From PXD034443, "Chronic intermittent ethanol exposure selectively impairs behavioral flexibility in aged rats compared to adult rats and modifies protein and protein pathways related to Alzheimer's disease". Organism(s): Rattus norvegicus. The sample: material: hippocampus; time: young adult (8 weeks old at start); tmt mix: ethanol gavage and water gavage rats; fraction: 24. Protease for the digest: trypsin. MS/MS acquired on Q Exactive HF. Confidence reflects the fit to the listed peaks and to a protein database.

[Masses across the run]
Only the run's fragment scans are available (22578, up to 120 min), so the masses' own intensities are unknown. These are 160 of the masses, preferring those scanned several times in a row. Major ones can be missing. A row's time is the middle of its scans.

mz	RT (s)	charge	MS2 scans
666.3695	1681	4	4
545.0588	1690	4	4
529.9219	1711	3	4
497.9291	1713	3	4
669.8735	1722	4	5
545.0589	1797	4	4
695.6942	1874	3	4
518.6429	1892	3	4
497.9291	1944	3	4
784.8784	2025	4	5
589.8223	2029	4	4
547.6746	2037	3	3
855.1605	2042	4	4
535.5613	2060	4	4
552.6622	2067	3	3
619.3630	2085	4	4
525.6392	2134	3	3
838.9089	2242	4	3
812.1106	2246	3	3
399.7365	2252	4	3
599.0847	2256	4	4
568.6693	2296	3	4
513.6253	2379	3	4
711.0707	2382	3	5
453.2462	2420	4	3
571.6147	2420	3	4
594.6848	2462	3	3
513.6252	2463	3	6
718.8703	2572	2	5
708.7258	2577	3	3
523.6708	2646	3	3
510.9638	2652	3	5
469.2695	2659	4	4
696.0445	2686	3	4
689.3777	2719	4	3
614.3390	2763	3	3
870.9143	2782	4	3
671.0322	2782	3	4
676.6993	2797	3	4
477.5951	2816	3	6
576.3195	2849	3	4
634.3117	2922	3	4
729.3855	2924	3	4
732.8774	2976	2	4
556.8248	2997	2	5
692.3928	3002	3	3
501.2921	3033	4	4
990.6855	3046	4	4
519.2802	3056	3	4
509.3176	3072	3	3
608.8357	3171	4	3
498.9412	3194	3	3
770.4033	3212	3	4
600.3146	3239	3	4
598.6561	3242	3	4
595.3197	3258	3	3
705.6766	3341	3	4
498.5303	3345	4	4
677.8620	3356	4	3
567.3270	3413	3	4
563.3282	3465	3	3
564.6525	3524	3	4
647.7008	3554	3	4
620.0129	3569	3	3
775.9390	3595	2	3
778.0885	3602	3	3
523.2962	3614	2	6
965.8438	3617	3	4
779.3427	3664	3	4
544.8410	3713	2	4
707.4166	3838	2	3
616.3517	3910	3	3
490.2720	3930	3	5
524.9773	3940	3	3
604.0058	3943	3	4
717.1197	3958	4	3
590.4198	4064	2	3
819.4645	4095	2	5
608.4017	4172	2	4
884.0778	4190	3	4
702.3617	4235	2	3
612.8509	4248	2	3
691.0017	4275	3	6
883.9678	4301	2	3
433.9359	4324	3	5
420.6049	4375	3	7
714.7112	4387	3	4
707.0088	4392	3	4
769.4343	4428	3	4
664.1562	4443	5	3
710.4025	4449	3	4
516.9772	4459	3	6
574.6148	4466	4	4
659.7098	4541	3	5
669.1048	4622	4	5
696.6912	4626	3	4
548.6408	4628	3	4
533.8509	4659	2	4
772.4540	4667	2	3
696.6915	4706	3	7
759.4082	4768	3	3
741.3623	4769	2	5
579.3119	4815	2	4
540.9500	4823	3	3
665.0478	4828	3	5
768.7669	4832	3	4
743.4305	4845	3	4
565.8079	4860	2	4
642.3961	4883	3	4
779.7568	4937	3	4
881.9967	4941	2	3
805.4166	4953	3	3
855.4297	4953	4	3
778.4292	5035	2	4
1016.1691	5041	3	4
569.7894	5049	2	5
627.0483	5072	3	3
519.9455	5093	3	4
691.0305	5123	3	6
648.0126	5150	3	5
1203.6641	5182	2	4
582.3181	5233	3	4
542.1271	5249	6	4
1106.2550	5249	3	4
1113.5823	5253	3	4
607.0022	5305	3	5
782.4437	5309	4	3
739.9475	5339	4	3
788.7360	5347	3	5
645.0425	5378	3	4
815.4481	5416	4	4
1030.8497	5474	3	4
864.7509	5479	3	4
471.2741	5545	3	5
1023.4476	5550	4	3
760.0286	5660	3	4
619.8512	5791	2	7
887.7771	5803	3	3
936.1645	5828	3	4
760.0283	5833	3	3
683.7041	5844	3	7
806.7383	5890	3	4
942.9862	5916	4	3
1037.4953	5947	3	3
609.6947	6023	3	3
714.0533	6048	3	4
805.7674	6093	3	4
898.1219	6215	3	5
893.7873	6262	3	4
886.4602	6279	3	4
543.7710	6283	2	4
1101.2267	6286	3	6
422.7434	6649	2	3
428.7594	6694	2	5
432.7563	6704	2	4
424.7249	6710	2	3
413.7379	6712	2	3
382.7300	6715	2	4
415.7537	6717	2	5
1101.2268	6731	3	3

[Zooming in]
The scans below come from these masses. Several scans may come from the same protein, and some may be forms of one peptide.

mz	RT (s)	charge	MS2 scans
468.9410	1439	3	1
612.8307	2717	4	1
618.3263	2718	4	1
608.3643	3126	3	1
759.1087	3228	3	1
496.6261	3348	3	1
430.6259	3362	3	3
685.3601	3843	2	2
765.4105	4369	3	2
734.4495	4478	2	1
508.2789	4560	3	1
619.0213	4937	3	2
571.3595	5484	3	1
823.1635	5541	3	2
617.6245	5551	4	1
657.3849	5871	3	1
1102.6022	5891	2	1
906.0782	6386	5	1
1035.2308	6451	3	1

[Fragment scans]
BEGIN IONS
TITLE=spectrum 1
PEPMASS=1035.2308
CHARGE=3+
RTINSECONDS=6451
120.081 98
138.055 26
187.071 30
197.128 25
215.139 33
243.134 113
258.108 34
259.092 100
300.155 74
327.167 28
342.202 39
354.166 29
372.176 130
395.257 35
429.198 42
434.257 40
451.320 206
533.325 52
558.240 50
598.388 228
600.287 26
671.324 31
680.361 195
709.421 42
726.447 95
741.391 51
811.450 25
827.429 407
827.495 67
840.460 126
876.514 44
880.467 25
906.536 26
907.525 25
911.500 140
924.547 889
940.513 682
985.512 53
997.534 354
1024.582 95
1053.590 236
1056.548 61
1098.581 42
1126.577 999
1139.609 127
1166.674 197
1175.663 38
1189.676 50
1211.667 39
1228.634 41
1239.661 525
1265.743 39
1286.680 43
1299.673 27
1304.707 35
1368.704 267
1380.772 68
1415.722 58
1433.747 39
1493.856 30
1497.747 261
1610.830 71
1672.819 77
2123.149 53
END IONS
Potential peptides:
#1 [TMTpro]-EVM[Oxidation]FLGEIEEILDVIEPTQFK[TMTpro] [firm]
Labelled peaks: 120.08 is imm(F) | 187.07 is int(GE) | 215.14 is int(EI-CO) | 243.13 is int(EI) | 259.09 is int(EE) | 300.16 is int(LGE) | 327.17 is int(PTQ) | 342.20 is int(ILD) | 354.17 is int(EIE-H2O) | 372.18 is int(EIE) | 429.20 is int(GEIE) | 434.26 is b1 | 451.32 is y1 | 533.33 is b2 | 598.39 is y2 | 680.36 is b3 | 709.42 is y3-NH3 | 726.45 is y3 | 827.43 is b4 | 827.50 is y4 | 876.51 is b5-CH4SO | 906.54 is y5-H2O | 907.53 is y5-NH3 | 924.55 is y5 | 940.51 is b5 | 997.53 is b6 | 1053.59 is y6 | 1098.58 is a7 | 1126.58 is b7 | 1166.67 is y7 | 1175.66 is b8-CH4SO | 1211.67 is a8 | 1239.66 is b8 | 1265.74 is y8 | 1304.71 is b9-CH4SO | 1368.70 is b9 | 1380.77 is y9 | 1433.75 is b10-CH4SO | 1493.86 is y10 | 1497.75 is b10 | 1610.83 is b11

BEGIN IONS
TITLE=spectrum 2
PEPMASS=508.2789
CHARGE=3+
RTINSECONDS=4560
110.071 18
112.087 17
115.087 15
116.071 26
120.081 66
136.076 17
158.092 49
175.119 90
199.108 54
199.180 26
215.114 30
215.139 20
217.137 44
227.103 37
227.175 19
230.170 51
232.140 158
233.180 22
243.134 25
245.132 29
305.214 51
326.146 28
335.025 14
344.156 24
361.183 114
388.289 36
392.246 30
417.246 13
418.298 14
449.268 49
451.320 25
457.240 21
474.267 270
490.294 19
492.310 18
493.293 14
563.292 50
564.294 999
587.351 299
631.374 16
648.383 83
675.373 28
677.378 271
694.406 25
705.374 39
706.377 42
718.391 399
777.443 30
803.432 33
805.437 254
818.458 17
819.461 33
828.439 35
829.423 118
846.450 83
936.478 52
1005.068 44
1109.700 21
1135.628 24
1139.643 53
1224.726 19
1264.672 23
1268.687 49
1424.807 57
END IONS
Potential peptides:
#1 [TMTpro]-SGDIQMLLEGR [firm]
Labelled peaks: 112.09 is imm(R-NH3) | 158.09 is y1-NH3 | 175.12 is y1 | 199.18 is int(LL-CO) | 215.11 is y2-NH3 | 215.14 is int(LE-CO) | 217.14 is int(ML-CO) | 227.18 is int(LL) | 232.14 is y2 | 243.13 is int(LE) | 245.13 is int(ML) | 305.21 is cleaved tag | 344.16 is y3-NH3 | 361.18 is y3 | 392.25 is b1 | 449.27 is b2 | 457.24 is y4-NH3 | 474.27 is y4 | 564.29 is b3 | 587.35 is y5 | 677.38 is b4 | 718.39 is y6 | 777.44 is a5 | 805.44 is b5 | 828.44 is y7-H2O | 829.42 is y7-NH3 | 846.45 is y7 | 936.48 is b6

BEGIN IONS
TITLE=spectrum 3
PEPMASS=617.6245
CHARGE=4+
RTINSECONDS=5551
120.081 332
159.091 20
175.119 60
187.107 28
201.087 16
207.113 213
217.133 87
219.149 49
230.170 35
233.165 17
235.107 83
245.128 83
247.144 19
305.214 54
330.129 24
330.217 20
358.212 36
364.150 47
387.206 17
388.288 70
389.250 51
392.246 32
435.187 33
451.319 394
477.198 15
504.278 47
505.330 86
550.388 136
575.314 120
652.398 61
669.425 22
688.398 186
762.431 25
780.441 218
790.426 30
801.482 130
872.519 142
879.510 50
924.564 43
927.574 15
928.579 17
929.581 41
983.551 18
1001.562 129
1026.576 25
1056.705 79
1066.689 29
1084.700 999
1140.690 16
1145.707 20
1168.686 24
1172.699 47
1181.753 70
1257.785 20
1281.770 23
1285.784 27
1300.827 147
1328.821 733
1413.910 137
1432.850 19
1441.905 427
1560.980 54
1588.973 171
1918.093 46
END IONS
Potential peptides:
#1 [TMTpro]-SIFK[TMTpro]PFIFVDDVK[TMTpro] [firm]
Labelled peaks: 120.08 is imm(F) | 217.13 is int(PF-CO) | 219.15 is int(FV-CO) | 245.13 is int(PF) | 247.14 is int(FV) | 305.21 is cleaved tag | 330.13 is int(VDD) | 358.21 is int(PFI) | 392.25 is b1 | 451.32 is y1 | 477.20 is int(FVDD) | 505.33 is b2 | 550.39 is y2 | 652.40 is b3 | 762.43 is y4-H2O | 780.44 is y4 | 879.51 is y5 | 1026.58 is y6 | 1056.71 is a4 | 1066.69 is b4-H2O | 1084.70 is b4 | 1181.75 is b5 | 1300.83 is a6 | 1328.82 is b6 | 1413.91 is a7 | 1441.91 is b7 | 1560.98 is a8 | 1588.97 is b8 | 1918.09 is b11

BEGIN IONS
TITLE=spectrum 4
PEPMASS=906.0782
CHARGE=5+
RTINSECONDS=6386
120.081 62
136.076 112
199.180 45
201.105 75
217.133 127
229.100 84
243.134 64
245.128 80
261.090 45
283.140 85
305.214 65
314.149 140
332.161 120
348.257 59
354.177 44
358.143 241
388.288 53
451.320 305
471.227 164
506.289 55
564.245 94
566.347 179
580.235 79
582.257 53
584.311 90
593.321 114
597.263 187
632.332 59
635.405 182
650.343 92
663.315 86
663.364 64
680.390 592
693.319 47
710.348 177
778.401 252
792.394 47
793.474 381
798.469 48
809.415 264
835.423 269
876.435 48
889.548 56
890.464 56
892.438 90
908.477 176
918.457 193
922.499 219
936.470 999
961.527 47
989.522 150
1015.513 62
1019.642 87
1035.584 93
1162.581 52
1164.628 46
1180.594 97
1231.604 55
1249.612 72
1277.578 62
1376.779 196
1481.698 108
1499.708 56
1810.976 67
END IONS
Potential peptides:
#1 [TMTpro]-SGGSGQGTPFSYSVPGQANEIVLLEAGLEPMELLINDK[TMTpro] [good]
Labelled peaks: 120.08 is imm(F) | 136.08 is imm(Y) | 201.11 is int(PM-CO) | 217.13 is int(PF-CO) | 229.10 is int(PM) | 243.13 is int(EI) | 245.13 is int(PF) | 261.09 is int(ME) | 283.14 is int(PGQ) | 305.21 is cleaved tag | 314.15 is int(PFS-H2O) | 332.16 is int(PFS) | 354.18 is int(PGQA) | 358.14 is int(EPM) | 451.32 is y1 | 471.23 is int(LEPM) | 506.29 is b3 | 566.35 is y2 | 582.26 is int(PFSYS) | 584.31 is int(PMELL) | 593.32 is b4 | 597.26 is int(PGQANE) | 632.33 is b5-H2O | 650.34 is b5 | 663.36 is y3-NH3 | 680.39 is y3 | 778.40 is b6 | 793.47 is y4 | 835.42 is b7 | 908.48 is a8 | 918.46 is b8-H2O | 936.47 is b8 | 1015.51 is b9-H2O | 1019.64 is y6 | 1162.58 is b10-H2O | 1180.59 is b10 | 1249.61 is b11-H2O | 1376.78 is y9 | 1499.71 is b13-H2O

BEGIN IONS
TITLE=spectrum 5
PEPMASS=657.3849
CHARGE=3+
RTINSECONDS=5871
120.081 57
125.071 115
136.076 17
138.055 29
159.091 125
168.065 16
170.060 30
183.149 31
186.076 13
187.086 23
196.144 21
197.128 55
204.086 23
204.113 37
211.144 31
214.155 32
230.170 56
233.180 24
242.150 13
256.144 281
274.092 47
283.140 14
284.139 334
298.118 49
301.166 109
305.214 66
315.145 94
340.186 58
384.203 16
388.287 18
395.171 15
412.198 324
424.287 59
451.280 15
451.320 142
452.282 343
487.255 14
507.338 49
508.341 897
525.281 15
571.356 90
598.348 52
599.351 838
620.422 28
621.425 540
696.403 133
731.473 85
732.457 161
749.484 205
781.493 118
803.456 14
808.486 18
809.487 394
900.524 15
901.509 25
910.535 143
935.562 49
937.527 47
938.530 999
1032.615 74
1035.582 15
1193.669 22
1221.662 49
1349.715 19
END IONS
Potential peptides:
#1 [TMTpro]-FFPLEPWQIGK[TMTpro] [firm]
Labelled peaks: 120.08 is imm(F) | 159.09 is imm(W) | 183.15 is int(PL-CO) | 211.14 is int(PL) | 214.16 is int(QI-CO) | 242.15 is int(QI) | 256.14 is int(PW-CO) | 284.14 is int(PW) | 305.21 is cleaved tag | 315.15 is int(WQ) | 340.19 is int(PLE) | 412.20 is int(PWQ) | 424.29 is a1 | 451.32 is y1 | 452.28 is b1 | 487.26 is int(FPLE) | 508.34 is y2 | 525.28 is int(PWQI) | 571.36 is a2 | 599.35 is b2 | 621.43 is y3 | 696.40 is b3 | 731.47 is y4-H2O | 732.46 is y4-NH3 | 749.48 is y4 | 781.49 is a4 | 809.49 is b4 | 910.54 is a5 | 935.56 is y5 | 938.53 is b5 | 1032.62 is y6 | 1035.58 is b6 | 1193.67 is a7 | 1221.66 is b7 | 1349.72 is b8

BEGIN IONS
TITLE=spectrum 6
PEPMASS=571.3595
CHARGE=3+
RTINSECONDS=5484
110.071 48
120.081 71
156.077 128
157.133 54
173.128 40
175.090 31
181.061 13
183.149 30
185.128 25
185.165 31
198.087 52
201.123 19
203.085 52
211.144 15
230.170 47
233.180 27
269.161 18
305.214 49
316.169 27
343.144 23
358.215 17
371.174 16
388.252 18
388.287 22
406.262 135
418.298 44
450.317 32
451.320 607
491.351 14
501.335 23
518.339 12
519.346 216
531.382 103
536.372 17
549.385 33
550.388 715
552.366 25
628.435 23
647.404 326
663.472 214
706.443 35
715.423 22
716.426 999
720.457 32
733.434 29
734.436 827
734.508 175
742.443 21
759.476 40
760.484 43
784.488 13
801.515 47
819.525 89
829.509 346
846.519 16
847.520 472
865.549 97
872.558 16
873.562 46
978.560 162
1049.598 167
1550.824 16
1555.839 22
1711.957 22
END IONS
Potential peptides:
#1 [TMTpro]-TIQSIMAIVK[TMTpro] [firm]
Labelled peaks: 157.13 is int(AI-CO) | 173.13 is int(SI-CO) | 175.09 is int(MA-CO) | 185.13 is int(AI) | 201.12 is int(SI) | 203.09 is int(MA) | 305.21 is cleaved tag | 316.17 is int(IMA) | 406.26 is b1 | 451.32 is y1 | 491.35 is a2 | 501.34 is b2-H2O | 519.35 is b2 | 550.39 is y2 | 647.40 is b3 | 663.47 is y3 | 706.44 is a4 | 716.43 is b4-H2O | 734.44 is b4 | 734.51 is y4 | 819.53 is a5 | 829.51 is b5-H2O | 847.52 is b5 | 865.55 is y5 | 978.56 is b6 | 1049.60 is b7

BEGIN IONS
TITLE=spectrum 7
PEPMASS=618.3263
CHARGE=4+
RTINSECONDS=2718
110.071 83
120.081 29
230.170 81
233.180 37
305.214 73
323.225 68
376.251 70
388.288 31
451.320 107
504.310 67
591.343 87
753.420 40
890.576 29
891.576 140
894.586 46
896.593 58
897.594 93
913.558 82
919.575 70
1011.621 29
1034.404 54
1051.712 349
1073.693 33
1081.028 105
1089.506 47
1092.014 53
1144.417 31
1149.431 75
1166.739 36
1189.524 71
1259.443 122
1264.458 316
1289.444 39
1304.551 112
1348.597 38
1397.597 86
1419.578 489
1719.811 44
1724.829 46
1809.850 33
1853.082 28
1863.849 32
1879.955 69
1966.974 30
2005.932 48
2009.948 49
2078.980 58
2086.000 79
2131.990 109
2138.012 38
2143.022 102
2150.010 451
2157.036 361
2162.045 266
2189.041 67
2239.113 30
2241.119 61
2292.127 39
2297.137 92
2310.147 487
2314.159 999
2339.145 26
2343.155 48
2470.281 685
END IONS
Potential peptides:
#1 [TMTpro]-AQSPC[Carbamidomethyl]FGDDDPAK[TMTpro]K[TMTpro] and a sodium ion in place of a proton (+21.982 Da), position not fixed by the fragments [good]
Labelled peaks: 120.08 is imm(F) | 305.21 is cleaved tag | 376.25 is b1 | 451.32 is y1 | 504.31 is b2 | 591.34 is b3 | 1051.71 is y4 | 1166.74 is y5 | 1189.52 is b8 | 1304.55 is b9 | 1419.58 is b10 | 1879.96 is y11 | 1966.97 is y12 | 2470.28 is precursor

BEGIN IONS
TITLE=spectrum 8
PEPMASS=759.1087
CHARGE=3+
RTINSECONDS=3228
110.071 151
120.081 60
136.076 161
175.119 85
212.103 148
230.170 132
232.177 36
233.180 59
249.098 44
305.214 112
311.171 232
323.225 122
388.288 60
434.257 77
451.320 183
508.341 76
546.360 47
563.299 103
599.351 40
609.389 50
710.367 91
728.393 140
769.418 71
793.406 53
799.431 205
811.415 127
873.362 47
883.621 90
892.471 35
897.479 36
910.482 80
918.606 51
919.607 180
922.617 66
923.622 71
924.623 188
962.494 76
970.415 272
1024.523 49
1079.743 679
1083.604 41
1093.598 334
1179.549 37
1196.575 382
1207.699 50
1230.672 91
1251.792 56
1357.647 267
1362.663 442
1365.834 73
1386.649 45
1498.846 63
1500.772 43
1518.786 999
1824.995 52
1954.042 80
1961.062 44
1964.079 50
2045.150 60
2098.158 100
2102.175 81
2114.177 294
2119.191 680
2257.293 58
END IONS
Potential peptides:
#1 [TMTpro]-EEFTVNGDPVK[TMTpro]K[TMTpro] [firm]
Labelled peaks: 120.08 is imm(F) | 305.21 is cleaved tag | 434.26 is b1 | 451.32 is y1 | 563.30 is b2 | 710.37 is b3 | 793.41 is b4-H2O | 811.42 is b4 | 883.62 is y2 | 892.47 is b5-H2O | 910.48 is b5 | 1024.52 is b6 | 1079.74 is y4 | 1179.55 is b8-NH3 | 1196.58 is b8 | 1251.79 is y6 | 1365.83 is y7 | 1825.00 is b11

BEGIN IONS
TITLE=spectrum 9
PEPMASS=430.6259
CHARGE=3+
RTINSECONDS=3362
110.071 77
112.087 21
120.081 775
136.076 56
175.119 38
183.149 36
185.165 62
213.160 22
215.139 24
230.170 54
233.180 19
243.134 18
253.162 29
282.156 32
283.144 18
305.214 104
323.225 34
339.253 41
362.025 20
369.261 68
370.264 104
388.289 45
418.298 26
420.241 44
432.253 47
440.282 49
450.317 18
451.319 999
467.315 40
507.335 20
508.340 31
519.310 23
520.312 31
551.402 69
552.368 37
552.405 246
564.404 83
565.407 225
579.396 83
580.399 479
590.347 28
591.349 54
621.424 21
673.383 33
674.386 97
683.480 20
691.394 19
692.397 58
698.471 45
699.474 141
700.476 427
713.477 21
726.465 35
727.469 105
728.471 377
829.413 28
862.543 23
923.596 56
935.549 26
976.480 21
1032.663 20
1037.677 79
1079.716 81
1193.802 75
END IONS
Potential peptides:
#1 VIRPIFLK[TMTpro] [good]
Labelled peaks: 112.09 is imm(R-NH3) | 120.08 is imm(F) | 185.17 is a2 | 213.16 is b2 | 305.21 is cleaved tag | 369.26 is b3 | 451.32 is y1 | 551.40 is a5 | 564.40 is y2 | 579.40 is b5 | 698.47 is a6 | 726.47 is b6

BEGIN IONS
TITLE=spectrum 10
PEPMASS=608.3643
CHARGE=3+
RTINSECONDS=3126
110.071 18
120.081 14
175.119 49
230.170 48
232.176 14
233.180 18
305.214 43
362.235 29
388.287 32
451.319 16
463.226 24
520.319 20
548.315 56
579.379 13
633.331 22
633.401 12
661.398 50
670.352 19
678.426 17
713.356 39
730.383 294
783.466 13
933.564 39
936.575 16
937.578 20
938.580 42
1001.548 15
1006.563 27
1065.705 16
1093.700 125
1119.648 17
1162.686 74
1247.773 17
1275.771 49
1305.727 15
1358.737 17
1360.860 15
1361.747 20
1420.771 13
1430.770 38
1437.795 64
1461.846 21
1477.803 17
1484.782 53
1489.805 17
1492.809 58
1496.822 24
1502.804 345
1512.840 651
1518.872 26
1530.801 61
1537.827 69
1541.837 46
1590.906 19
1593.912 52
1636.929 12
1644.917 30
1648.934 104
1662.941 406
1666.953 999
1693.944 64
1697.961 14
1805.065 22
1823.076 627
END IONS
Potential peptides:
#1 [TMTpro]-GWIK[TMTpro]PGLGSGSR [firm]
Labelled peaks: 175.12 is y1 | 305.21 is cleaved tag | 362.24 is b1 | 463.23 is y5 | 520.32 is a2 | 548.32 is b2 | 633.33 is y7 | 633.40 is a3 | 661.40 is b3 | 713.36 is y8-NH3 | 730.38 is y8 | 1065.71 is a4 | 1093.70 is b4 | 1162.69 is y9 | 1247.77 is b6 | 1275.77 is y10 | 1360.86 is b7 | 1461.85 is y11 | 1823.08 is precursor

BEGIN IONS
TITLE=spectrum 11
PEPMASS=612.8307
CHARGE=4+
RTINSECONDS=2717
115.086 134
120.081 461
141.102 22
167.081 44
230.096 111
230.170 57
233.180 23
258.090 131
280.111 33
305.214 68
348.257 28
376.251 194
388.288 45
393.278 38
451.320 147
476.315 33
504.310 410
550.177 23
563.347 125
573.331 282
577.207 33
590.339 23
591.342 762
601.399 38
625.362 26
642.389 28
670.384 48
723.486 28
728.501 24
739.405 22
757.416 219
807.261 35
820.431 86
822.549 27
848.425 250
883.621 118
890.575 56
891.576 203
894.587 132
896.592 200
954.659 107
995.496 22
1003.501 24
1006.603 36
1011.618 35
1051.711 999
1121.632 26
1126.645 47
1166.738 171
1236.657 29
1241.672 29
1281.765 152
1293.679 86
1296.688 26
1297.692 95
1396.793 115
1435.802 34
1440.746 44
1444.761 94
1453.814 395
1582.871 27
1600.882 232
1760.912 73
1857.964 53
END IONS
Against scan 7, this peptide measures about 21.98 Da lighter. Shared peaks include scan 7's b1, b2, b3, y1, y4 and y5. Moved by the same mass: scan 7's y11 to 1857.96.
Potential peptides:
#1 [TMTpro]-AQSPC[Carbamidomethyl]FGDDDPAK[TMTpro]K[TMTpro] [firm]
Labelled peaks: 120.08 is imm(F) | 230.10 is int(PC[Carbamidomethyl]-CO) | 258.09 is int(PC[Carbamidomethyl]) | 305.21 is cleaved tag | 348.26 is a1 | 376.25 is b1 | 451.32 is y1 | 476.32 is a2 | 504.31 is b2 | 563.35 is a3 | 573.33 is b3-H2O | 577.21 is int(PC[Carbamidomethyl]FGD) | 591.34 is b3 | 601.40 is int(PAK[TMTpro]) | 670.38 is b4-H2O | 820.43 is a5 | 848.43 is b5 | 883.62 is y2 | 954.66 is y3 | 995.50 is b6 | 1051.71 is y4 | 1166.74 is y5 | 1281.77 is y6 | 1396.79 is y7 | 1435.80 is y8-H2O | 1453.81 is y8 | 1582.87 is y9-H2O | 1600.88 is y9 | 1760.91 is y10 | 1857.96 is y11

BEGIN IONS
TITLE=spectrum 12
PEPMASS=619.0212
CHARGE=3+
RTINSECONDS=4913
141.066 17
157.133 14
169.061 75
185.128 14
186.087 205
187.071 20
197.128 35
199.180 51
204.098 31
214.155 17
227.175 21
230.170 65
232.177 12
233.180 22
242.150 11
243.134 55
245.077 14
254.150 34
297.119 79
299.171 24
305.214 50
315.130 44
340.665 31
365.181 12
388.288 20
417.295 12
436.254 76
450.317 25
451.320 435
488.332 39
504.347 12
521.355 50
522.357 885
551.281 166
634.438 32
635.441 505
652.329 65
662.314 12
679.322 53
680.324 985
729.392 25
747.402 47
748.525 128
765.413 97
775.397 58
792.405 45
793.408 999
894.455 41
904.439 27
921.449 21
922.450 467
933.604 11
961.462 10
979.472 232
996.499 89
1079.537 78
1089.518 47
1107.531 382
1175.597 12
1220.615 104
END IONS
Potential peptides:
#1 [TMTpro]-MDELEGQLLAK[TMTpro] [firm]
Labelled peaks: 157.13 is int(LA-CO) | 169.06 is int(EG-H2O) | 185.13 is int(LA) | 186.09 is int(GQ) | 187.07 is int(EG) | 199.18 is int(LL-CO) | 214.16 is int(QL-CO) | 227.18 is int(LL) | 242.15 is int(QL) | 243.13 is int(EL) | 245.08 is int(DE) | 297.12 is int(EGQ-H2O) | 299.17 is int(GQL) | 305.21 is cleaved tag | 315.13 is int(EGQ) | 436.25 is b1 | 451.32 is y1 | 504.35 is y2-H2O | 522.36 is y2 | 551.28 is b2 | 635.44 is y3 | 652.33 is a3 | 662.31 is b3-H2O | 680.32 is b3 | 748.53 is y4 | 765.41 is a4 | 775.40 is b4-H2O | 793.41 is b4 | 894.46 is a5 | 904.44 is b5-H2O | 922.45 is b5 | 933.60 is y6 | 961.46 is b6-H2O | 979.47 is b6 | 1079.54 is a7 | 1089.52 is b7-H2O | 1107.53 is b7 | 1220.62 is b8

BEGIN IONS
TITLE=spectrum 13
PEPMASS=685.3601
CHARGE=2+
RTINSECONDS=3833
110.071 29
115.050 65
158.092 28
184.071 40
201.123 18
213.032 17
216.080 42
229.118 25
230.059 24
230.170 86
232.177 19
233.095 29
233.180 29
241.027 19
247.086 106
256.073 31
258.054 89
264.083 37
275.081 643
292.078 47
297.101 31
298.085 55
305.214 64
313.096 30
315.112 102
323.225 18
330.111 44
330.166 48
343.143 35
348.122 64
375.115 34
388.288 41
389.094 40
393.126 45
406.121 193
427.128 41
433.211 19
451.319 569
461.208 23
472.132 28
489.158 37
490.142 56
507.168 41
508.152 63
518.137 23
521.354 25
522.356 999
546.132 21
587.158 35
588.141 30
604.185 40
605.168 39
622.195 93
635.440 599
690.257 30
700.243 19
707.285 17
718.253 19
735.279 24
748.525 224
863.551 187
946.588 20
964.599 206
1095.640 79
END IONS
Potential peptides:
#1 NC[Carbamidomethyl]MTDLLAK[TMTpro] [firm]
Labelled peaks: 201.12 is int(DL-CO) | 229.12 is int(DL) | 233.10 is int(MT) | 247.09 is a2 | 258.05 is b2-NH3 | 264.08 is int(C[Carbamidomethyl]M-CO) | 275.08 is b2 | 292.08 is int(C[Carbamidomethyl]M) | 305.21 is cleaved tag | 330.11 is int(MTD-H2O) | 330.17 is int(TDL) | 348.12 is int(MTD) | 375.12 is int(C[Carbamidomethyl]MT-H2O) | 389.09 is b3-NH3 | 393.13 is int(C[Carbamidomethyl]MT) | 406.12 is b3 | 451.32 is y1 | 461.21 is int(MTDL) | 489.16 is b4-H2O | 490.14 is b4-NH3 | 507.17 is b4 | 508.15 is int(C[Carbamidomethyl]MTD) | 522.36 is y2 | 604.19 is b5-H2O | 605.17 is b5-NH3 | 622.20 is b5 | 635.44 is y3 | 707.29 is a6 | 718.25 is b6-NH3 | 735.28 is b6 | 748.53 is y4 | 863.55 is y5 | 946.59 is y6-H2O | 964.60 is y6 | 1095.64 is y7

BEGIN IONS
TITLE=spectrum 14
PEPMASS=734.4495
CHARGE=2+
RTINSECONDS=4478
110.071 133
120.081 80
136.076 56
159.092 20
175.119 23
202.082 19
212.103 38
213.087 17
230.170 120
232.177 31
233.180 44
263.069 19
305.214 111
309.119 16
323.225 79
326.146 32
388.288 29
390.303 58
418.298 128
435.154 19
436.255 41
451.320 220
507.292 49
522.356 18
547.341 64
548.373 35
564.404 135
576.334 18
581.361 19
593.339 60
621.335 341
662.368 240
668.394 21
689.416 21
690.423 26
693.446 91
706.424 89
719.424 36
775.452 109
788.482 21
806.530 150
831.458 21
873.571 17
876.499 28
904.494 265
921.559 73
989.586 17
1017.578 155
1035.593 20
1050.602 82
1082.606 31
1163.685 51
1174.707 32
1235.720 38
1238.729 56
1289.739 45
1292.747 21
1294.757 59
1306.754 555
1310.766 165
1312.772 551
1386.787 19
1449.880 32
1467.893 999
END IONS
Potential peptides:
#1 [TMTpro]-LEDLELK[TMTpro] [good]
#2 [TMTpro]-IEDLELK[TMTpro] [speculative]
Labelled peaks for the leading candidate: 305.21 is cleaved tag | 390.30 is a1 | 418.30 is b1 | 451.32 is y1 | 547.34 is b2 | 564.40 is y2 | 662.37 is b3 | 693.45 is y3 | 775.45 is b4 | 806.53 is y4 | 876.50 is a5 | 904.49 is b5 | 921.56 is y5 | 989.59 is a6 | 1017.58 is b6 | 1050.60 is y6 | 1467.89 is precursor

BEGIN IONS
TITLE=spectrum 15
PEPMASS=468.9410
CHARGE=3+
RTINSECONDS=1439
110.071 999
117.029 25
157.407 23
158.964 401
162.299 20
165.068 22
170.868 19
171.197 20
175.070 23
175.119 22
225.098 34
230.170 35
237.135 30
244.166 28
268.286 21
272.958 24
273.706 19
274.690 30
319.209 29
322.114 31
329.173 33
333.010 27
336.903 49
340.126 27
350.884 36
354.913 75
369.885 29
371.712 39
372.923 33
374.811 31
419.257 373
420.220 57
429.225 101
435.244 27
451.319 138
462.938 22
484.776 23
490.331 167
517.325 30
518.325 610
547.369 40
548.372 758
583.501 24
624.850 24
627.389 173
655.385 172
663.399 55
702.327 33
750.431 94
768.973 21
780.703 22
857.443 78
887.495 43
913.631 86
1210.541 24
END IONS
Potential peptides:
#1 [TMTpro]-NVHSDPK[TMTpro] [firm]
Labelled peaks: 110.07 is imm(H) | 225.10 is int(HS) | 237.14 is int(VH) | 274.69 is y2²⁺ | 322.11 is int(HSD-H2O) | 340.13 is int(HSD) | 371.71 is b4²⁺ | 419.26 is b1 | 420.22 is b5-H2O²⁺ | 429.23 is b5²⁺ | 435.24 is y5-H2O²⁺ | 451.32 is y1 | 462.94 is precursor-H2O³⁺ | 484.78 is y6-H2O²⁺ | 490.33 is a2 | 518.33 is b2 | 548.37 is y2 | 627.39 is a3 | 655.39 is b3 | 663.40 is y3 | 750.43 is y4 | 857.44 is b5 | 887.50 is y5

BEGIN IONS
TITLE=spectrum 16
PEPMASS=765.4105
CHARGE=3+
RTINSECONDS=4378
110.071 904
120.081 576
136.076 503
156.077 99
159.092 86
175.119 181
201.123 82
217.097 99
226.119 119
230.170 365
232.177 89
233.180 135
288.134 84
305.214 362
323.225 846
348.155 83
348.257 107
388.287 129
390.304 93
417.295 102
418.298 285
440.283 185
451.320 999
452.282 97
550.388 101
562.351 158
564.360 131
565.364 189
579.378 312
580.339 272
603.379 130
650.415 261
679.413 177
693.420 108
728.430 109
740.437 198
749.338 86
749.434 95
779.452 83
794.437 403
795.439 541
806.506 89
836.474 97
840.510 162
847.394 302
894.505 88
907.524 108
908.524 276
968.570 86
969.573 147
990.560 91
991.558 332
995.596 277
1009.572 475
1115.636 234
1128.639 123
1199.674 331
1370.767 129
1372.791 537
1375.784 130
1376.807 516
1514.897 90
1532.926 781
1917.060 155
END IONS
Potential peptides:
#1 [TMTpro]-FQVDITYTEGGEAQK[TMTpro] [firm]
Labelled peaks: 120.08 is imm(F) | 136.08 is imm(Y) | 305.21 is cleaved tag | 451.32 is y1 | 452.28 is b1 | 562.35 is y2-NH3 | 579.38 is y2 | 580.34 is b2 | 650.42 is y3 | 679.41 is b3 | 779.45 is y4 | 794.44 is b4 | 836.47 is y5 | 907.52 is b5 | 990.56 is b6-H2O

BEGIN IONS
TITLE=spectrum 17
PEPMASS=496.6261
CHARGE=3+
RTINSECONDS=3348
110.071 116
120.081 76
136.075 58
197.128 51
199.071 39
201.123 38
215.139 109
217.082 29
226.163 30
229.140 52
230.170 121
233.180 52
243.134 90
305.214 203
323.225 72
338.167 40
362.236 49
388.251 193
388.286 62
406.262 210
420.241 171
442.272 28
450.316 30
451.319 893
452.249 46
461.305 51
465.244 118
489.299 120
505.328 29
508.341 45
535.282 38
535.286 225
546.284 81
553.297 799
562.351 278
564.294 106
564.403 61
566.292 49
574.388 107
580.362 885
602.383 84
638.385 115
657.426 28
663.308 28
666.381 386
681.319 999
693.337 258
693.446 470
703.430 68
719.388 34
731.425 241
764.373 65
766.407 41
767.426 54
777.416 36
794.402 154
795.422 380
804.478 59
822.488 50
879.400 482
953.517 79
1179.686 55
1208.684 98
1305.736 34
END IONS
Potential peptides:
#1 [TMTpro]-TM[Oxidation]LELEK[TMTpro] [firm]
Labelled peaks: 215.14 is int(LE-CO) | 226.16 is y1²⁺ | 243.13 is int(LE) | 305.21 is cleaved tag | 406.26 is b1 | 451.32 is y1 | 489.30 is b2-CH4SO | 535.29 is b2-H2O | 553.30 is b2 | 562.35 is y2-H2O | 580.36 is y2 | 602.38 is b3-CH4SO | 638.39 is a3 | 666.38 is b3 | 693.45 is y3 | 731.43 is b4-CH4SO | 767.43 is a4 | 777.42 is b4-H2O | 795.42 is b4 | 804.48 is y4-H2O | 822.49 is y4

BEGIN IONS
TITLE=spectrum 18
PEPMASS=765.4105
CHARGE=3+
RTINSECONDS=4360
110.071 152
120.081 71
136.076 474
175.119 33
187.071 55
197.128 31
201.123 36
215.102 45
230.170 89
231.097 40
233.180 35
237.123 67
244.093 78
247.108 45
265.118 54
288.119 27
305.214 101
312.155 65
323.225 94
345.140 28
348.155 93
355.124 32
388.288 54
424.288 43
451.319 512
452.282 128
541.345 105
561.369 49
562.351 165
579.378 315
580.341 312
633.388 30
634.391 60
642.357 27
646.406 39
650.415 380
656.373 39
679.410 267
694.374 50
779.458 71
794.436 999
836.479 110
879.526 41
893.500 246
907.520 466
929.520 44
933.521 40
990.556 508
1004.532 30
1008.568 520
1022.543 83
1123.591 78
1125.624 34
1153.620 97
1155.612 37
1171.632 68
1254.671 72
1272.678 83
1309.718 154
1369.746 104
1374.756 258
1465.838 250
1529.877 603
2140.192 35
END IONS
The same precursor as scan 16 and at about the same time. The peaks in common include that scan's b3, b4, b5, y1, y2, y3, y4 and y5.
Potential peptides:
#1 [TMTpro]-FQVDITYTEGGEAQK[TMTpro] [firm]
Labelled peaks: 120.08 is imm(F) | 136.08 is imm(Y) | 187.07 is int(EG) | 215.10 is int(VD) | 231.10 is int(TE) | 237.12 is int(TY-CO) | 244.09 is int(EGG) | 247.11 is int(TY-H2O) | 265.12 is int(TY) | 288.12 is int(TEG) | 305.21 is cleaved tag | 345.14 is int(TEGG) | 424.29 is a1 | 451.32 is y1 | 452.28 is b1 | 561.37 is y2-H2O | 562.35 is y2-NH3 | 579.38 is y2 | 580.34 is b2 | 633.39 is y3-NH3 | 650.42 is y3 | 679.41 is b3 | 779.46 is y4 | 794.44 is b4 | 836.48 is y5 | 879.53 is a5 | 893.50 is y6 | 907.52 is b5 | 990.56 is b6-H2O | 1004.53 is y7-H2O | 1008.57 is b6 | 1022.54 is y7 | 1123.59 is y8 | 1153.62 is b7-H2O | 1171.63 is b7 | 1254.67 is b8-H2O | 1272.68 is b8

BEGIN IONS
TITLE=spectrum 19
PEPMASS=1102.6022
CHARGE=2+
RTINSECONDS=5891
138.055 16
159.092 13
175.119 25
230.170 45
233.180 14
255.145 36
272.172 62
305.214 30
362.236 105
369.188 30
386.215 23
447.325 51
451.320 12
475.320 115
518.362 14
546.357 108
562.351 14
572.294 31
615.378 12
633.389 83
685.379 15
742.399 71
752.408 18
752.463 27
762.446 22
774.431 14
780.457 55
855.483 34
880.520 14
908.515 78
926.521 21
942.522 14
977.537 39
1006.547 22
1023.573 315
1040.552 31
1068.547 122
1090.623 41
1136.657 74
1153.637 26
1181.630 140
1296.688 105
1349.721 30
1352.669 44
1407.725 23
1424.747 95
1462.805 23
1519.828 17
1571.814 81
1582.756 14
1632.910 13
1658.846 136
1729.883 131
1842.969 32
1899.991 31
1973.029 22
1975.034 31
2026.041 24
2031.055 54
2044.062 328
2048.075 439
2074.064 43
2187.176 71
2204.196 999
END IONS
Potential peptides:
#1 [TMTpro]-GIASFQC[Carbamidomethyl]LPALGLWNPR [firm]
Labelled peaks: 159.09 is imm(W) | 175.12 is y1 | 255.15 is y2-NH3 | 272.17 is y2 | 305.21 is cleaved tag | 362.24 is b1 | 369.19 is y3-NH3 | 386.22 is y3 | 447.33 is a2 | 475.32 is b2 | 518.36 is a3 | 546.36 is b3 | 572.29 is y4 | 615.38 is b4-H2O | 633.39 is b4 | 685.38 is y5 | 742.40 is y6 | 752.46 is a5 | 762.45 is b5-H2O | 780.46 is b5 | 855.48 is y7 | 880.52 is a6 | 908.52 is b6 | 926.52 is y8 | 1006.55 is y9-NH3 | 1023.57 is y9 | 1040.55 is a7 | 1068.55 is b7 | 1136.66 is y10 | 1153.64 is a8 | 1181.63 is b8 | 1296.69 is y11 | 1349.72 is b10 | 1407.73 is y12-NH3 | 1424.75 is y12 | 1462.81 is b11 | 1519.83 is b12 | 1571.81 is y13 | 1632.91 is b13 | 1658.85 is y14 | 1729.88 is y15 | 1842.97 is y16 | 2204.20 is precursor

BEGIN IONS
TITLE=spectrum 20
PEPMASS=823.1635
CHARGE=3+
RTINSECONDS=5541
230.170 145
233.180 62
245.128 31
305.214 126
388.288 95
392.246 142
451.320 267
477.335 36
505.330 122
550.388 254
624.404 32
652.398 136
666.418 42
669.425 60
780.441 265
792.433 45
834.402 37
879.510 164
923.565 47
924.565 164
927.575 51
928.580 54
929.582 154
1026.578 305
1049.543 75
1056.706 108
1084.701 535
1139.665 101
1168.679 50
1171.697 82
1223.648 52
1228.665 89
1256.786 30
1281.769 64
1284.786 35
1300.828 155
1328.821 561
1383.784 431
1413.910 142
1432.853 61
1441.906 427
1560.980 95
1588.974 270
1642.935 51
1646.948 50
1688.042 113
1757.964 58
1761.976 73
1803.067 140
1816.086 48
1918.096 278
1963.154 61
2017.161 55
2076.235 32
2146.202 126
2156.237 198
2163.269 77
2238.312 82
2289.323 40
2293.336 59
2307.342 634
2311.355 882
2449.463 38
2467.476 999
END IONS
The same neutral mass as scan 3, at another charge and at about the same time. Recurring here: that scan's b7, b8, b11, y1, y2, y4, y5 and y6.
Potential peptides:
#1 [TMTpro]-SIFK[TMTpro]PFIFVDDVK[TMTpro] [firm]
Labelled peaks: 245.13 is int(PF) | 305.21 is cleaved tag | 392.25 is b1 | 451.32 is y1 | 477.34 is a2 | 505.33 is b2 | 550.39 is y2 | 624.40 is a3 | 652.40 is b3 | 780.44 is y4 | 879.51 is y5 | 1026.58 is y6 | 1056.71 is a4 | 1084.70 is b4 | 1139.67 is y7 | 1300.83 is a6 | 1328.82 is b6 | 1383.78 is y9 | 1413.91 is a7 | 1441.91 is b7 | 1560.98 is a8 | 1588.97 is b8 | 1688.04 is b9 | 1803.07 is b10 | 1816.09 is y10 | 1918.10 is b11 | 1963.15 is y11 | 2017.16 is b12 | 2076.24 is y12 | 2467.48 is precursor

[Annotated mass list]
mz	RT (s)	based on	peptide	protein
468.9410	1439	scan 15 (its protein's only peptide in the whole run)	[TMTpro]-NVHSDPK[TMTpro]	Lmbrd2 (rests on one peptide)
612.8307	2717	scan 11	[TMTpro]-AQSPC[Carbamidomethyl]FGDDDPAK[TMTpro]K[TMTpro]	Scrn1
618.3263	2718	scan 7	[TMTpro]-AQSPC[Carbamidomethyl]FGDDDPAK[TMTpro]K[TMTpro] + a sodium ion in place of a proton (+21.982 Da) (site open)	Scrn1
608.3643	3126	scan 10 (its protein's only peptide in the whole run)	[TMTpro]-GWIK[TMTpro]PGLGSGSR	Mgst3 (rests on one peptide)
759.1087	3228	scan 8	[TMTpro]-EEFTVNGDPVK[TMTpro]K[TMTpro]	Grin1
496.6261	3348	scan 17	[TMTpro]-TM[Oxidation]LELEK[TMTpro]	Scrn1
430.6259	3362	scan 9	VIRPIFLK[TMTpro]	Reep5 (or a close relative)
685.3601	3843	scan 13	NC[Carbamidomethyl]MTDLLAK[TMTpro]	Reep5
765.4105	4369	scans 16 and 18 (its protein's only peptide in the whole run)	[TMTpro]-FQVDITYTEGGEAQK[TMTpro]	Brsk2 (rests on one peptide)
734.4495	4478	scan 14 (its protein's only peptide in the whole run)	[TMTpro]-LEDLELK[TMTpro]	Ppp2r5e (rests on one peptide)
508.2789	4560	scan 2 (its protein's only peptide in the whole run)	[TMTpro]-SGDIQMLLEGR	Jph3 (rests on one peptide)
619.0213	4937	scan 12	[TMTpro]-MDELEGQLLAK[TMTpro]	Nptxr
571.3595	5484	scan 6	[TMTpro]-TIQSIMAIVK[TMTpro]	Gnai2
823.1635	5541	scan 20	[TMTpro]-SIFK[TMTpro]PFIFVDDVK[TMTpro]	Scrn1
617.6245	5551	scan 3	[TMTpro]-SIFK[TMTpro]PFIFVDDVK[TMTpro]	Scrn1
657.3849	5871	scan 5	[TMTpro]-FFPLEPWQIGK[TMTpro]	Ddt
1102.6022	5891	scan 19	[TMTpro]-GIASFQC[Carbamidomethyl]LPALGLWNPR	Adgrl1
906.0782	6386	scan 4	[TMTpro]-SGGSGQGTPFSYSVPGQANEIVLLEAGLEPMELLINDK[TMTpro]	Nptxr
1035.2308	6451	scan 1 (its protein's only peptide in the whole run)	[TMTpro]-EVM[Oxidation]FLGEIEEILDVIEPTQFK[TMTpro]	Ppp2r5a (rests on one peptide)

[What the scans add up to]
- Scans 3, 7, 11, 17 and 20: 3 peptides of Secernin-1 (Scrn1, Q6AY84). These scans cover residues 303-315, 320-333 and 371-377 of its 414 residues.
- Scans 4 and 12: 2 peptides of Neuronal pentraxin receptor (Nptxr, O35764). These scans cover residues 229-239 and 323-360 of its 494 residues.
- Scans 9 and 13: 2 peptides of Receptor expression-enhancing protein 5 (Reep5, B2RZ37). These scans cover residues 17-25 and 140-147 of its 189 residues. 1 of the peptides could also come from a close relative.